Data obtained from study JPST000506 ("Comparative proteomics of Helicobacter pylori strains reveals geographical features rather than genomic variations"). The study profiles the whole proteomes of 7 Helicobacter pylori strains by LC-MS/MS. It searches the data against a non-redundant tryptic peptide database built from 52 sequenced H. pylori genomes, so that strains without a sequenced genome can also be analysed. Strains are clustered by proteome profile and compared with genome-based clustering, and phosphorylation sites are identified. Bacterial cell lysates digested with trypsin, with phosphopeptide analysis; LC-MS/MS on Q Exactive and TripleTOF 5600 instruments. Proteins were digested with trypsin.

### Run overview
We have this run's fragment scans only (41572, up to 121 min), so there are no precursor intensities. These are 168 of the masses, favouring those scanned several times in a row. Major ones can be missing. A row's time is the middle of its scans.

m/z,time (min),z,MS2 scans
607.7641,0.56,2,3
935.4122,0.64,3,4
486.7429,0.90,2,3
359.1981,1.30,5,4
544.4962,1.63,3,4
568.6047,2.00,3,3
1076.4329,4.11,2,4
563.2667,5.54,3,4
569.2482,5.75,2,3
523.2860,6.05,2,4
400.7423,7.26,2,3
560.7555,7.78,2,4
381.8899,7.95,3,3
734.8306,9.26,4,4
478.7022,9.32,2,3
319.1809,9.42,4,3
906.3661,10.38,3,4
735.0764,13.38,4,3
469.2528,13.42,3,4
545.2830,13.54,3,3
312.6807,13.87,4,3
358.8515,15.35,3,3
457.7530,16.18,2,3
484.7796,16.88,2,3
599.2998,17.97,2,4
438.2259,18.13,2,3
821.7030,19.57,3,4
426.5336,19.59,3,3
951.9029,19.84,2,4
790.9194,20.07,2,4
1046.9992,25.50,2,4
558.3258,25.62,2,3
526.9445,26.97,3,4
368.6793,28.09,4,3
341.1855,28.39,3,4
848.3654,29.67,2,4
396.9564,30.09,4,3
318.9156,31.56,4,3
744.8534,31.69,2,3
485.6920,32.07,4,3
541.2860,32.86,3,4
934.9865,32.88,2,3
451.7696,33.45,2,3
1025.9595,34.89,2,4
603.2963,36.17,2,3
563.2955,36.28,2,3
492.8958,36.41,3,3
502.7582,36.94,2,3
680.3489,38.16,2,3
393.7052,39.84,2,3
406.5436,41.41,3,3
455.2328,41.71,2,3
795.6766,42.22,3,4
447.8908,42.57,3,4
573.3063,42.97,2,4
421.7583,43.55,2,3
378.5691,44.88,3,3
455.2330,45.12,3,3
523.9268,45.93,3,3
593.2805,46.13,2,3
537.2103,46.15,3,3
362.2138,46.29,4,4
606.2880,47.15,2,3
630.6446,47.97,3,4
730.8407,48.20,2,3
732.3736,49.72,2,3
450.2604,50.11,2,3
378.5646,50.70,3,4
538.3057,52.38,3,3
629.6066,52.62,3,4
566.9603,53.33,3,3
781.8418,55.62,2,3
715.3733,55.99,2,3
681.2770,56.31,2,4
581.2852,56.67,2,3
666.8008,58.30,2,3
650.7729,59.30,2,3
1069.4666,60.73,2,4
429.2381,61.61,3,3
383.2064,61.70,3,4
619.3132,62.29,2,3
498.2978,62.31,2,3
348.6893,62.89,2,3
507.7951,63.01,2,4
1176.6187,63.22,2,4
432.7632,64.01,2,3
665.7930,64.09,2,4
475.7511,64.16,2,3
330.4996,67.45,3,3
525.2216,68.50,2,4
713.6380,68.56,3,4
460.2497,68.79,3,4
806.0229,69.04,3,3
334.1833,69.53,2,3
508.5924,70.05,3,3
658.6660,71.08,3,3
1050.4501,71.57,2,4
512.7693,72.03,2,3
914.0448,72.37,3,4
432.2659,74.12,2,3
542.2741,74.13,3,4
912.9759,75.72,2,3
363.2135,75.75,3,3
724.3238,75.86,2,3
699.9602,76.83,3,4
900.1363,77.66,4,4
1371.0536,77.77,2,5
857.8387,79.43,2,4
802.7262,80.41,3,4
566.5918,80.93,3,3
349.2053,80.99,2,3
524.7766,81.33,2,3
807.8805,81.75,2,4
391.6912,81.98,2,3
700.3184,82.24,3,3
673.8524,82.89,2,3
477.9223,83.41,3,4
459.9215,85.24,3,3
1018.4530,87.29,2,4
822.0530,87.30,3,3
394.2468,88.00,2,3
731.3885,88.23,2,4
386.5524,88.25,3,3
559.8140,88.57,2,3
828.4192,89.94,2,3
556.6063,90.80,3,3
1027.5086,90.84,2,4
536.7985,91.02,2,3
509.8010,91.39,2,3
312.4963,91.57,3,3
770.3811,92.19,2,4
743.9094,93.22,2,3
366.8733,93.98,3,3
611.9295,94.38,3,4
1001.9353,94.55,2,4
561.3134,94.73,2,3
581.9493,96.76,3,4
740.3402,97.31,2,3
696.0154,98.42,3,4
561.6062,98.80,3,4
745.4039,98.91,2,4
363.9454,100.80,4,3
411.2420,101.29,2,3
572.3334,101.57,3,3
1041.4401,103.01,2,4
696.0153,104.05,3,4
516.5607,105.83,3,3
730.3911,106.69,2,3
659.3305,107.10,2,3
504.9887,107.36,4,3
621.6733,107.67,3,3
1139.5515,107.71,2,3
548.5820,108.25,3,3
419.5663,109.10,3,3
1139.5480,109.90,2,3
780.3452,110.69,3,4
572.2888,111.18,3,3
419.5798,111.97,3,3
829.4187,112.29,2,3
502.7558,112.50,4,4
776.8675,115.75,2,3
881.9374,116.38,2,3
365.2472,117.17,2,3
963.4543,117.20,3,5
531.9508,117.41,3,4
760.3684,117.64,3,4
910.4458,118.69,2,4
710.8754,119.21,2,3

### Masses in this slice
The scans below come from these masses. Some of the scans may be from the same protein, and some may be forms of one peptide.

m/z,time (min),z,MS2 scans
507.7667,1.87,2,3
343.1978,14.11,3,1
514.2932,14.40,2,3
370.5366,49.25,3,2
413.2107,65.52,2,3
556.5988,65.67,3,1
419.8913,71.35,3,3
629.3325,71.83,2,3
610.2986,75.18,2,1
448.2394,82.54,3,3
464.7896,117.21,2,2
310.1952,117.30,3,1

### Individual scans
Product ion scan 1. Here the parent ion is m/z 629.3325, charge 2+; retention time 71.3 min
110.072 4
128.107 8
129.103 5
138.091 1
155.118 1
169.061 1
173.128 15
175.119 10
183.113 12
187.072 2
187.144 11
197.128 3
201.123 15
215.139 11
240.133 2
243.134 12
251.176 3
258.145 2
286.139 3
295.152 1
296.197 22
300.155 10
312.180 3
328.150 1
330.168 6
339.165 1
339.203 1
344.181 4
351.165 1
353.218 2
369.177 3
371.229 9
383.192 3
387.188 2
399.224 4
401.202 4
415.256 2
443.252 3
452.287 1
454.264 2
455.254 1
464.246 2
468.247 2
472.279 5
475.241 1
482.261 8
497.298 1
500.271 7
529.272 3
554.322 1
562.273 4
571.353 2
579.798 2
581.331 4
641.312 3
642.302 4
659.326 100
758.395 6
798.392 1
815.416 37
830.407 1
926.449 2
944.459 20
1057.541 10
Possible sequences:
1. VTLEGVPSYHR (confident)
Peak annotations:
110.072 4 H immonium
128.107 8 unknown
129.103 5 unknown
138.091 1 unknown
155.118 1 unknown
169.061 1 int. EG-H2O
173.128 15 a2
175.119 10 y1
183.113 12 b2-H2O
187.072 2 int. EG
187.144 11 int. TL-CO
197.128 3 int. VP
201.123 15 b2
215.139 11 int. TL
240.133 2 unknown
243.134 12 int. LE
251.176 3 unknown
258.145 2 unknown
286.139 3 int. EGV
295.152 1 y2-NH3
296.197 22 b3-H2O
300.155 10 int. LEG
312.180 3 y2
328.150 1 unknown
330.168 6 y5²⁺
339.165 1 unknown
339.203 1 unknown
344.181 4 int. TLE
351.165 1 unknown
353.218 2 unknown
369.177 3 unknown
371.229 9 unknown
383.192 3 int. EGVP
387.188 2 unknown
399.224 4 int. LEGV
401.202 4 int. TLEG
415.256 2 a4
443.252 3 b4
452.287 1 unknown
454.264 2 unknown
455.254 1 unknown
464.246 2 unknown
468.247 2 unknown
472.279 5 a5
475.241 1 y3
482.261 8 b5-H2O
497.298 1 unknown
500.271 7 b5
529.272 3 y9²⁺
554.322 1 unknown
562.273 4 y4
571.353 2 unknown
579.798 2 y10²⁺
581.331 4 b6-H2O
641.312 3 y5-H2O
642.302 4 y5-NH3
659.326 100 y5
758.395 6 y6
798.392 1 y7-NH3
815.416 37 y7
830.407 1 unknown
926.449 2 y8-H2O
944.459 20 y8
1057.541 10 y9

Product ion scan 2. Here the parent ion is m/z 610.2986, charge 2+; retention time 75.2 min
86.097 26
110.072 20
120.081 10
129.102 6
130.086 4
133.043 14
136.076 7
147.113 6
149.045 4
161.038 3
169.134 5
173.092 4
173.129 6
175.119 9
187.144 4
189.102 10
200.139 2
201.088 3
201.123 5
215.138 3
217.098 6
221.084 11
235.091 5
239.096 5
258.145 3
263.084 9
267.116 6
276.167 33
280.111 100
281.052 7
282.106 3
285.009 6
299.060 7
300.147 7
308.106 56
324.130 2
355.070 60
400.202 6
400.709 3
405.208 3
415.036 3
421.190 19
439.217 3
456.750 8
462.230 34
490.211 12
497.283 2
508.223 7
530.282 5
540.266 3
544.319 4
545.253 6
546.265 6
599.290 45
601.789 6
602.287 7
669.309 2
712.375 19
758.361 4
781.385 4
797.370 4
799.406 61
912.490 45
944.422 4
Possible sequences:
1. C[Carbamidomethyl]FLSLHGETR (confident)
Peak annotations:
86.097 26 L/I immonium
110.072 20 H immonium
120.081 10 F immonium
129.102 6 unknown
130.086 4 unknown
133.043 14 a1
136.076 7 unknown
147.113 6 unknown
149.045 4 unknown
161.038 3 unknown
169.134 5 unknown
173.092 4 unknown
173.129 6 int. LS-CO
175.119 9 y1
187.144 4 unknown
189.102 10 unknown
200.139 2 unknown
201.088 3 unknown
201.123 5 int. LS
215.138 3 unknown
217.098 6 unknown
221.084 11 unknown
235.091 5 unknown
239.096 5 unknown
258.145 3 unknown
263.084 9 unknown
267.116 6 unknown
276.167 33 y2
280.111 100 a2
281.052 7 unknown
282.106 3 unknown
285.009 6 unknown
299.060 7 unknown
300.147 7 y5²⁺
308.106 56 b2
324.130 2 int. HGE
355.070 60 unknown
400.202 6 y7²⁺
400.709 3 unknown
405.208 3 y3
415.036 3 unknown
421.190 19 b3
439.217 3 unknown
456.750 8 y8²⁺
462.230 34 y4
490.211 12 b4-H2O
497.283 2 unknown
508.223 7 b4
530.282 5 y9²⁺
540.266 3 unknown
544.319 4 unknown
545.253 6 unknown
546.265 6 unknown
599.290 45 y5
601.789 6 parent-NH3²⁺
602.287 7 parent-NH3²⁺+i
669.309 2 unknown
712.375 19 y6
758.361 4 b6
781.385 4 unknown
797.370 4 b7-H2O
799.406 61 y7
912.490 45 y8
944.422 4 b8

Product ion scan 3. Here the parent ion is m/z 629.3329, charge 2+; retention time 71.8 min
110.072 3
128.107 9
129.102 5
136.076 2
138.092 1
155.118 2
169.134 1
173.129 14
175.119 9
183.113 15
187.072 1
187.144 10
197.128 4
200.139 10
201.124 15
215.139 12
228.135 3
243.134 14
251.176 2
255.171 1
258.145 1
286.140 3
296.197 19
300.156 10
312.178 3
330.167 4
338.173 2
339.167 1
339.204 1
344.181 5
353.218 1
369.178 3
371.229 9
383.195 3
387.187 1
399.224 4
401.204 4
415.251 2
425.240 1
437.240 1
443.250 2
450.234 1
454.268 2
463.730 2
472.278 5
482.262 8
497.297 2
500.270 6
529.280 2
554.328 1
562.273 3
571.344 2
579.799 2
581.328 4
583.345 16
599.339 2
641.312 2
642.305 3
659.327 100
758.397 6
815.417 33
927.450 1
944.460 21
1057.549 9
Same precursor as scan 1. Shared peaks include that scan's y5, y5²⁺, y6, y7, y8, y9, y9²⁺ and y10²⁺.
Possible sequences:
1. VTLEGVPSYHR (confident)
Peak annotations:
110.072 3 H immonium
128.107 9 unknown
129.102 5 unknown
136.076 2 Y immonium
138.092 1 unknown
155.118 2 unknown
169.134 1 int. VP-CO
173.129 14 a2
175.119 9 y1
183.113 15 b2-H2O
187.072 1 int. EG
187.144 10 int. TL-CO
197.128 4 int. VP
200.139 10 unknown
201.124 15 b2
215.139 12 int. TL
228.135 3 unknown
243.134 14 int. LE
251.176 2 unknown
255.171 1 unknown
258.145 1 unknown
286.140 3 int. EGV
296.197 19 b3-H2O
300.156 10 int. LEG
312.178 3 y2
330.167 4 y5²⁺
338.173 2 unknown
339.167 1 unknown
339.204 1 unknown
344.181 5 int. TLE
353.218 1 unknown
369.178 3 unknown
371.229 9 unknown
383.195 3 int. EGVP
387.187 1 unknown
399.224 4 int. LEGV
401.204 4 int. TLEG
415.251 2 unknown
425.240 1 b4-H2O
437.240 1 unknown
443.250 2 b4
450.234 1 unknown
454.268 2 unknown
463.730 2 y8-H2O²⁺
472.278 5 a5
482.262 8 b5-H2O
497.297 2 unknown
500.270 6 b5
529.280 2 y9²⁺
554.328 1 unknown
562.273 3 y4
571.344 2 a6
579.799 2 y10²⁺
581.328 4 b6-H2O
583.345 16 unknown
599.339 2 b6
641.312 2 y5-H2O
642.305 3 y5-NH3
659.327 100 y5
758.397 6 y6
815.417 33 y7
927.450 1 unknown
944.460 21 y8
1057.549 9 y9

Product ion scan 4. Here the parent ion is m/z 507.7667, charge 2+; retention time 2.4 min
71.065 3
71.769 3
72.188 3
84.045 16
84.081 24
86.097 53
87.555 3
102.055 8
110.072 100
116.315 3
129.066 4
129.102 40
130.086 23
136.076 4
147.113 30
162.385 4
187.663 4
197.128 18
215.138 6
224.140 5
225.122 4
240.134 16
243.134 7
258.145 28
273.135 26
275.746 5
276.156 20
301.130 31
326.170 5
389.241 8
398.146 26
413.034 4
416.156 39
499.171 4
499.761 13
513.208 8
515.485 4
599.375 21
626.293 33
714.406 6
Possible sequences:
1. HYDPIIEK (confident)
Peak annotations:
71.065 3 unknown
71.769 3 unknown
72.188 3 unknown
84.045 16 E-H2O immonium
84.081 24 K-NH3 immonium
86.097 53 L/I immonium
87.555 3 unknown
102.055 8 E immonium
110.072 100 H immonium
116.315 3 unknown
129.066 4 unknown
129.102 40 y1-H2O
130.086 23 y1-NH3
136.076 4 Y immonium
147.113 30 y1
162.385 4 unknown
187.663 4 unknown
197.128 18 unknown
215.138 6 int. IE-CO
224.140 5 unknown
225.122 4 int. IE-H2O
240.134 16 unknown
243.134 7 int. IE
258.145 28 y2-H2O
273.135 26 a2
275.746 5 unknown
276.156 20 y2
301.130 31 b2
326.170 5 int. DPI
389.241 8 y3
398.146 26 b3-H2O
413.034 4 unknown
416.156 39 b3
499.171 4 unknown
499.761 13 unknown
513.208 8 b4
515.485 4 unknown
599.375 21 y5
626.293 33 b5
714.406 6 y6

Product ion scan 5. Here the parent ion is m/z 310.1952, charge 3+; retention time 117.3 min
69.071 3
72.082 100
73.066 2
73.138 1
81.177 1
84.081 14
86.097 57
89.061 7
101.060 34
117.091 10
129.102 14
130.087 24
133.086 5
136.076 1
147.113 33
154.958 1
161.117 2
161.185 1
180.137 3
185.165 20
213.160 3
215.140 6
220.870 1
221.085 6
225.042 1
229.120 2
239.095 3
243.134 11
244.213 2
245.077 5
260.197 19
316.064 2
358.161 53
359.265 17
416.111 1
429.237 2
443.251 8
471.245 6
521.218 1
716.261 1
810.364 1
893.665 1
Possible sequences:
1. IEDLVVIK (confident)
Peak annotations:
69.071 3 unknown
72.082 100 V immonium
73.066 2 unknown
73.138 1 unknown
81.177 1 unknown
84.081 14 K-NH3 immonium
86.097 57 L/I immonium
89.061 7 unknown
101.060 34 unknown
117.091 10 unknown
129.102 14 y1-H2O
130.087 24 y1-NH3
133.086 5 unknown
136.076 1 unknown
147.113 33 y1
154.958 1 unknown
161.117 2 unknown
161.185 1 unknown
180.137 3 y3²⁺
185.165 20 int. LV-CO
213.160 3 int. LV
215.140 6 a2
220.870 1 unknown
221.085 6 unknown
225.042 1 unknown
229.120 2 int. DL
239.095 3 unknown
243.134 11 b2
244.213 2 unknown
245.077 5 int. ED
260.197 19 y2
316.064 2 unknown
358.161 53 b3
359.265 17 y3
416.111 1 unknown
429.237 2 unknown
443.251 8 a4
471.245 6 b4
521.218 1 unknown
716.261 1 unknown
810.364 1 unknown
893.665 1 unknown

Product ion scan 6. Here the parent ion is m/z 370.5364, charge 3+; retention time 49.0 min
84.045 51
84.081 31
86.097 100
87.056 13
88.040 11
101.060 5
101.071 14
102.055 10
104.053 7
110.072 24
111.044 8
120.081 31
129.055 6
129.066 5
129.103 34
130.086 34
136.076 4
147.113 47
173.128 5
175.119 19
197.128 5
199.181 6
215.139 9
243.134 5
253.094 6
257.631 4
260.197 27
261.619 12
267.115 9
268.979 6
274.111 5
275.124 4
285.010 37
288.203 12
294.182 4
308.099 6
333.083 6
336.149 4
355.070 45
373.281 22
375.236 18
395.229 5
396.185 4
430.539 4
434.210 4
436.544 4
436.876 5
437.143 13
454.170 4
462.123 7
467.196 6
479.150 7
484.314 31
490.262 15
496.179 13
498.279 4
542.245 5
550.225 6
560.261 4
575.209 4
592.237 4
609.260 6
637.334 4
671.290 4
Possible sequences:
1. NDHEIQLLK (confident)
Peak annotations:
84.045 51 E-H2O immonium
84.081 31 K-NH3 immonium
86.097 100 L/I immonium
87.056 13 a1
88.040 11 D immonium
101.060 5 unknown
101.071 14 Q immonium
102.055 10 E immonium
104.053 7 unknown
110.072 24 H immonium
111.044 8 unknown
120.081 31 unknown
129.055 6 unknown
129.066 5 unknown
129.103 34 y1-H2O
130.086 34 y1-NH3
136.076 4 unknown
147.113 47 y1
173.128 5 unknown
175.119 19 unknown
197.128 5 unknown
199.181 6 unknown
215.139 9 unknown
243.134 5 unknown
253.094 6 unknown
257.631 4 unknown
260.197 27 y2
261.619 12 unknown
267.115 9 unknown
268.979 6 unknown
274.111 5 unknown
275.124 4 unknown
285.010 37 unknown
288.203 12 unknown
294.182 4 y7³⁺
308.099 6 unknown
333.083 6 unknown
336.149 4 unknown
355.070 45 unknown
373.281 22 y3
375.236 18 unknown
395.229 5 unknown
396.185 4 unknown
430.539 4 unknown
434.210 4 unknown
436.544 4 unknown
436.876 5 unknown
437.143 13 unknown
454.170 4 unknown
462.123 7 unknown
467.196 6 unknown
479.150 7 b4-NH3
484.314 31 y4-NH3
490.262 15 unknown
496.179 13 b4
498.279 4 y8²⁺
542.245 5 unknown
550.225 6 unknown
560.261 4 unknown
575.209 4 unknown
592.237 4 b5-NH3
609.260 6 b5
637.334 4 unknown
671.290 4 unknown

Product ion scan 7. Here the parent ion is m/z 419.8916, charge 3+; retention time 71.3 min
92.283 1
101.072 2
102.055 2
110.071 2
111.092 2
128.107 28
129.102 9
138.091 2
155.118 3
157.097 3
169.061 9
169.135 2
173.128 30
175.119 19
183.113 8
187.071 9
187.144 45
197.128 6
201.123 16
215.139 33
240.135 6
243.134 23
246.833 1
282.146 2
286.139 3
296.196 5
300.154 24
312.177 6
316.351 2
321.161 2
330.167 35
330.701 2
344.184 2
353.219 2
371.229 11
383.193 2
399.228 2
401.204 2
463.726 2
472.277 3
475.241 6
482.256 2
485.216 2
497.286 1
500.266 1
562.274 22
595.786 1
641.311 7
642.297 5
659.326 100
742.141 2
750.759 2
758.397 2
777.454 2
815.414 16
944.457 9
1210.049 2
Same neutral mass as scan 3, in a different charge state and at about the same time. Recurring here: that scan's y1, y2, y4, y5, y5²⁺, y6, y7 and y8.
Possible sequences:
1. VTLEGVPSYHR (confident)
Peak annotations:
92.283 1 unknown
101.072 2 unknown
102.055 2 E immonium
110.071 2 H immonium
111.092 2 unknown
128.107 28 unknown
129.102 9 int. GV-CO
138.091 2 unknown
155.118 3 unknown
157.097 3 int. GV
169.061 9 int. EG-H2O
169.135 2 int. VP-CO
173.128 30 a2
175.119 19 y1
183.113 8 b2-H2O
187.071 9 int. EG
187.144 45 int. TL-CO
197.128 6 int. VP
201.123 16 b2
215.139 33 int. TL
240.135 6 unknown
243.134 23 int. LE
246.833 1 unknown
282.146 2 int. LEG-H2O
286.139 3 int. EGV
296.196 5 b3-H2O
300.154 24 int. LEG
312.177 6 y2
316.351 2 unknown
321.161 2 y5-H2O²⁺
330.167 35 y5²⁺
330.701 2 unknown
344.184 2 int. TLE
353.219 2 unknown
371.229 11 unknown
383.193 2 int. EGVP
399.228 2 unknown
401.204 2 int. TLEG
463.726 2 y8-H2O²⁺
472.277 3 a5
475.241 6 y3
482.256 2 b5-H2O
485.216 2 int. PSYH
497.286 1 unknown
500.266 1 b5
562.274 22 y4
595.786 1 unknown
641.311 7 y5-H2O
642.297 5 y5-NH3
659.326 100 y5
742.141 2 unknown
750.759 2 unknown
758.397 2 y6
777.454 2 unknown
815.414 16 y7
944.457 9 y8
1210.049 2 unknown

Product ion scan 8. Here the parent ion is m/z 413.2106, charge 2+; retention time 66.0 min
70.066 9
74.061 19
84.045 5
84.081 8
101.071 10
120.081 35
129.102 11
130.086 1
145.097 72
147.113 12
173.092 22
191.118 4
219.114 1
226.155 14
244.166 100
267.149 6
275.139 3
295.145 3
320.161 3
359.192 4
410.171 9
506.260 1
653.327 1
Possible sequences:
1. TAFFDPK (confident)
Peak annotations:
70.066 9 P immonium
74.061 19 a1
84.045 5 unknown
84.081 8 K-NH3 immonium
101.071 10 unknown
120.081 35 F immonium
129.102 11 y1-H2O
130.086 1 y1-NH3
145.097 72 a2
147.113 12 y1
173.092 22 b2
191.118 4 int. AF-CO
219.114 1 int. AF
226.155 14 y2-H2O
244.166 100 y2
267.149 6 int. FF-CO
275.139 3 unknown
295.145 3 int. FF
320.161 3 b3
359.192 4 y3
410.171 9 int. FFD
506.260 1 y4
653.327 1 y5

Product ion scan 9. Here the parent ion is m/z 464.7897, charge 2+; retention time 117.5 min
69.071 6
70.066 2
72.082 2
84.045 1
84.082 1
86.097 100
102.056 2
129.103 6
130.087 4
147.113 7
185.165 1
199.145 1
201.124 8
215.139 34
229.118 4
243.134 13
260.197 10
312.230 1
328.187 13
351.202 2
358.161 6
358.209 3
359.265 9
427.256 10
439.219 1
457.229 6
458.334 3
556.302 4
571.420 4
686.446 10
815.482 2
The same neutral mass as scan 5, at another charge and at about the same time. The peaks in common include that scan's b2, b3, y1, y2 and y3.
Possible sequences:
1. IEDLVVIK (confident)
Peak annotations:
69.071 6 unknown
70.066 2 unknown
72.082 2 V immonium
84.045 1 E-H2O immonium
84.082 1 K-NH3 immonium
86.097 100 L/I immonium
102.056 2 E immonium
129.103 6 y1-H2O
130.087 4 y1-NH3
147.113 7 y1
185.165 1 unknown
199.145 1 int. VV
201.124 8 int. DL-CO
215.139 34 a2
229.118 4 int. DL
243.134 13 b2
260.197 10 y2
312.230 1 int. LVV
328.187 13 int. DLV
351.202 2 unknown
358.161 6 b3
358.209 3 unknown
359.265 9 y3
427.256 10 int. DLVV
439.219 1 unknown
457.229 6 int. EDLV
458.334 3 y4
556.302 4 unknown
571.420 4 y5
686.446 10 y6
815.482 2 y7

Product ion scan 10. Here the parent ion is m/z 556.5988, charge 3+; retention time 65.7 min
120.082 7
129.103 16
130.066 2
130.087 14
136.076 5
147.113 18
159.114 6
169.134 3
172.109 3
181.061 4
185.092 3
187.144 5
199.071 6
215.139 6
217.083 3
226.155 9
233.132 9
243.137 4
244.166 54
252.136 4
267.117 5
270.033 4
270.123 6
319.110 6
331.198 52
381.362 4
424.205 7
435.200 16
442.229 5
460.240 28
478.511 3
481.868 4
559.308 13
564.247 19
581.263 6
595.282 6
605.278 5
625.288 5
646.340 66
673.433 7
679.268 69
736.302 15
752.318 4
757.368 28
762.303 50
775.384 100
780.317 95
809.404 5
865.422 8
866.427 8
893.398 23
Possible sequences:
1. RYDEDTIESVESPK (confident)
Peak annotations:
120.082 7 unknown
129.103 16 y1-H2O
130.066 2 unknown
130.087 14 y1-NH3
136.076 5 Y immonium
147.113 18 y1
159.114 6 unknown
169.134 3 unknown
172.109 3 unknown
181.061 4 unknown
185.092 3 int. SP
187.144 5 int. TI-CO
199.071 6 int. DT-H2O
215.139 6 int. TI
217.083 3 int. DT
226.155 9 y2-H2O
233.132 9 unknown
243.137 4 unknown
244.166 54 y2
252.136 4 unknown
267.117 5 unknown
270.033 4 unknown
270.123 6 unknown
319.110 6 unknown
331.198 52 y3
381.362 4 unknown
424.205 7 unknown
435.200 16 b3
442.229 5 y4-H2O
460.240 28 y4
478.511 3 unknown
481.868 4 unknown
559.308 13 y5
564.247 19 b4
581.263 6 unknown
595.282 6 unknown
605.278 5 unknown
625.288 5 unknown
646.340 66 y6
673.433 7 unknown
679.268 69 b5
736.302 15 unknown
752.318 4 a6
757.368 28 y7-H2O
762.303 50 b6-H2O
775.384 100 y7
780.317 95 b6
809.404 5 unknown
865.422 8 unknown
866.427 8 unknown
893.398 23 b7

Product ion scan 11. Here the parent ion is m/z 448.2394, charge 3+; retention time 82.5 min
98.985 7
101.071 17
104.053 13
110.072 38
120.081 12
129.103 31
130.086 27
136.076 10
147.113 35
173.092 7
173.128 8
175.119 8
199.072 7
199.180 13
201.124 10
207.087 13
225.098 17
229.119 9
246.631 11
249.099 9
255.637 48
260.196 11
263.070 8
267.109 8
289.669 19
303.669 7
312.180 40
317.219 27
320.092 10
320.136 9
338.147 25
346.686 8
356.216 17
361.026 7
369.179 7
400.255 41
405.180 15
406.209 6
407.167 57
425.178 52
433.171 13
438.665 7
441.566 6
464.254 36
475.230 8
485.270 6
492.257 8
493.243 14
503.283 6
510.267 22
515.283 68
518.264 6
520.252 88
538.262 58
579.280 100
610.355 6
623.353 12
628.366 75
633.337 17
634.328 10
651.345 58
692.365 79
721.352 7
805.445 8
Possible sequences:
1. AEHSILLDM[Oxidation]GIK (confident)
Peak annotations:
98.985 7 unknown
101.071 17 unknown
104.053 13 M immonium
110.072 38 H immonium
120.081 12 unknown
129.103 31 y1-H2O
130.086 27 y1-NH3
136.076 10 unknown
147.113 35 y1
173.092 7 a2
173.128 8 int. SI-CO
175.119 8 unknown
199.072 7 unknown
199.180 13 unknown
201.124 10 int. SI
207.087 13 int. HS-H2O
225.098 17 int. HS
229.119 9 int. LD
246.631 11 unknown
249.099 9 int. EH-H2O
255.637 48 unknown
260.196 11 y2
263.070 8 int. DM[Oxidation]
267.109 8 int. EH
289.669 19 unknown
303.669 7 unknown
312.180 40 unknown
317.219 27 y3
320.092 10 int. DM[Oxidation]G
320.136 9 b3-H2O
338.147 25 b3
346.686 8 y6²⁺
356.216 17 unknown
361.026 7 unknown
369.179 7 unknown
400.255 41 y4-CH4SO
405.180 15 unknown
406.209 6 unknown
407.167 57 b4-H2O
425.178 52 b4
433.171 13 unknown
438.665 7 unknown
441.566 6 unknown
464.254 36 y4
475.230 8 unknown
485.270 6 unknown
492.257 8 unknown
493.243 14 unknown
503.283 6 y9²⁺
510.267 22 a5
515.283 68 y5-CH4SO
518.264 6 unknown
520.252 88 b5-H2O
538.262 58 b5
579.280 100 y5
610.355 6 unknown
623.353 12 a6
628.366 75 y6-CH4SO
633.337 17 b6-H2O
634.328 10 unknown
651.345 58 b6
692.365 79 y6
721.352 7 unknown
805.445 8 y7

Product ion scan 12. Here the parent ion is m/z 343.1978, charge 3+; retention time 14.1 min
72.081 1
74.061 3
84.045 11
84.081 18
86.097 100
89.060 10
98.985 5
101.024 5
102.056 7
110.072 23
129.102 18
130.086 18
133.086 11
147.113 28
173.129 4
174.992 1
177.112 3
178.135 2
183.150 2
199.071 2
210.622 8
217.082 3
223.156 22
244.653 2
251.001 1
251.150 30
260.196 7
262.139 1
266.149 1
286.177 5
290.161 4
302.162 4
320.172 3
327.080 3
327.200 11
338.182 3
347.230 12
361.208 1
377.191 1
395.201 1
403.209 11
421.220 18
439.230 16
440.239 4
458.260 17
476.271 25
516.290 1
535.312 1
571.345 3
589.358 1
Possible sequences:
1. HISTIESLK (confident)
Peak annotations:
72.081 1 unknown
74.061 3 y1²⁺
84.045 11 E-H2O immonium
84.081 18 K-NH3 immonium
86.097 100 L/I immonium
89.060 10 unknown
98.985 5 unknown
101.024 5 unknown
102.056 7 E immonium
110.072 23 H immonium
129.102 18 y1-H2O
130.086 18 y1-NH3
133.086 11 unknown
147.113 28 y1
173.129 4 unknown
174.992 1 unknown
177.112 3 unknown
178.135 2 unknown
183.150 2 unknown
199.071 2 int. ES-H2O
210.622 8 unknown
217.082 3 int. ES
223.156 22 a2
244.653 2 unknown
251.001 1 unknown
251.150 30 b2
260.196 7 y2
262.139 1 unknown
266.149 1 unknown
286.177 5 y5-H2O²⁺
290.161 4 unknown
302.162 4 unknown
320.172 3 b3-H2O
327.080 3 unknown
327.200 11 unknown
338.182 3 b3
347.230 12 y3
361.208 1 unknown
377.191 1 unknown
395.201 1 unknown
403.209 11 unknown
421.220 18 b4-H2O
439.230 16 b4
440.239 4 unknown
458.260 17 y4-H2O
476.271 25 y4
516.290 1 unknown
535.312 1 unknown
571.345 3 y5-H2O
589.358 1 y5

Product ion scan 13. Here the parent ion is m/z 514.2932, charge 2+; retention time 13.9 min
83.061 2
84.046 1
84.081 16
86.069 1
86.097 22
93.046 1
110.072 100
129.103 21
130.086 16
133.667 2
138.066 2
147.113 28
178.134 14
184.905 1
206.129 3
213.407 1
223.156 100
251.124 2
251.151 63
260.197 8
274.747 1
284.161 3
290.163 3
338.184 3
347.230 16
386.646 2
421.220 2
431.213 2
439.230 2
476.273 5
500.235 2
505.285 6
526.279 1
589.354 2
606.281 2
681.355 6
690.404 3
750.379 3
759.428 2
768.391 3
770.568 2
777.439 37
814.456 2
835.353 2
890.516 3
Same neutral mass as scan 12, at another charge and at about the same time. Recurring here: scan 12's b2, b3, b4, y1, y2, y3, y4 and y5.
Possible sequences:
1. HISTIESLK (confident)
Peak annotations:
83.061 2 unknown
84.046 1 E-H2O immonium
84.081 16 K-NH3 immonium
86.069 1 unknown
86.097 22 L/I immonium
93.046 1 unknown
110.072 100 H immonium
129.103 21 y1-H2O
130.086 16 y1-NH3
133.667 2 unknown
138.066 2 unknown
147.113 28 y1
178.134 14 unknown
184.905 1 unknown
206.129 3 unknown
213.407 1 unknown
223.156 100 a2
251.124 2 unknown
251.151 63 b2
260.197 8 y2
274.747 1 unknown
284.161 3 unknown
290.163 3 unknown
338.184 3 b3
347.230 16 y3
386.646 2 unknown
421.220 2 b4-H2O
431.213 2 int. STIE
439.230 2 b4
476.273 5 y4
500.235 2 unknown
505.285 6 parent-H2O²⁺
526.279 1 unknown
589.354 2 y5
606.281 2 unknown
681.355 6 b6
690.404 3 y6
750.379 3 b7-H2O
759.428 2 y7-H2O
768.391 3 b7
770.568 2 unknown
777.439 37 y7
814.456 2 unknown
835.353 2 unknown
890.516 3 y8

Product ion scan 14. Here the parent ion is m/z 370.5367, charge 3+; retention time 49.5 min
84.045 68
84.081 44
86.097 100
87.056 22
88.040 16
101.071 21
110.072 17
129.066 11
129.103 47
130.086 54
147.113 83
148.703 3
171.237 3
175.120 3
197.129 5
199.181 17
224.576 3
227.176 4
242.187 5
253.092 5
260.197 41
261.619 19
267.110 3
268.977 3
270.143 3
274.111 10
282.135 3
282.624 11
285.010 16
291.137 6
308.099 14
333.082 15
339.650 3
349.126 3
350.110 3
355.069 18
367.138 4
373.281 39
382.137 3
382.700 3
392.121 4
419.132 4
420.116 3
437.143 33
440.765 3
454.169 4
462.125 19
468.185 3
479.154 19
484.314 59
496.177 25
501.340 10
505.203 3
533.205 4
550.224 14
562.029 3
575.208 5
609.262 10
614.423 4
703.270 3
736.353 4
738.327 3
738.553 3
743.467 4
Same precursor as scan 6. The peaks in common include scan 6's b4, b5, y1, y2 and y3.
Possible sequences:
1. NDHEIQLLK (confident)
Peak annotations:
84.045 68 E-H2O immonium
84.081 44 K-NH3 immonium
86.097 100 L/I immonium
87.056 22 a1
88.040 16 D immonium
101.071 21 Q immonium
110.072 17 H immonium
129.066 11 unknown
129.103 47 y1-H2O
130.086 54 y1-NH3
147.113 83 y1
148.703 3 unknown
171.237 3 unknown
175.120 3 unknown
197.129 5 unknown
199.181 17 int. LL-CO
224.576 3 unknown
227.176 4 int. LL
242.187 5 y2-H2O
253.092 5 int. DH
260.197 41 y2
261.619 19 unknown
267.110 3 int. HE
268.977 3 unknown
270.143 3 unknown
274.111 10 unknown
282.135 3 unknown
282.624 11 unknown
285.010 16 unknown
291.137 6 unknown
308.099 14 unknown
333.082 15 unknown
339.650 3 unknown
349.126 3 b3-H2O
350.110 3 b3-NH3
355.069 18 unknown
367.138 4 b3
373.281 39 y3
382.137 3 int. DHE
382.700 3 unknown
392.121 4 unknown
419.132 4 unknown
420.116 3 unknown
437.143 33 unknown
440.765 3 y7²⁺
454.169 4 unknown
462.125 19 unknown
468.185 3 a4
479.154 19 b4-NH3
484.314 59 y4-NH3
496.177 25 b4
501.340 10 y4
505.203 3 unknown
533.205 4 unknown
550.224 14 unknown
562.029 3 unknown
575.208 5 unknown
609.262 10 b5
614.423 4 y5
703.270 3 unknown
736.353 4 unknown
738.327 3 unknown
738.553 3 unknown
743.467 4 y6

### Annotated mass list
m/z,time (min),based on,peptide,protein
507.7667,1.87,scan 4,HYDPIIEK,cag24
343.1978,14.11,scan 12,HISTIESLK,cag24
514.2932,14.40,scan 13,HISTIESLK,cag24
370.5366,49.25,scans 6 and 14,NDHEIQLLK,a variant or close relative of HP_1037
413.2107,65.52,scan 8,TAFFDPK,HP_1037
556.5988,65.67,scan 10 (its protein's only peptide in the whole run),RYDEDTIESVESPK,LPS export ABC transporter periplasmic protein LptC (A0A1A9HA00) (rests on one peptide)
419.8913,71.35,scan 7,VTLEGVPSYHR,a variant or close relative of HP_1037
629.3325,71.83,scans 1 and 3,VTLEGVPSYHR,a variant or close relative of HP_1037
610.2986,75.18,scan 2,C[Carbamidomethyl]FLSLHGETR,cag24
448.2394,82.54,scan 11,AEHSILLDM[Oxidation]GIK,HP_1037
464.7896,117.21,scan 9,IEDLVVIK,HP_1037
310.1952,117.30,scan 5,IEDLVVIK,HP_1037

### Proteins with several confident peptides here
- Scans 1, 3, 5, 6, 7, 8, 9, 11 and 14: 5 peptides of Aminopeptidase HP_1037 (HP_1037, O25681) or of its close relatives.
- Scans 2, 4, 12 and 13: 3 peptides of Cag pathogenicity island protein 24 (cag24, A0A2Z5W8U7). These scans cover residues 105-112, 150-159 and 186-194 of its 207 residues.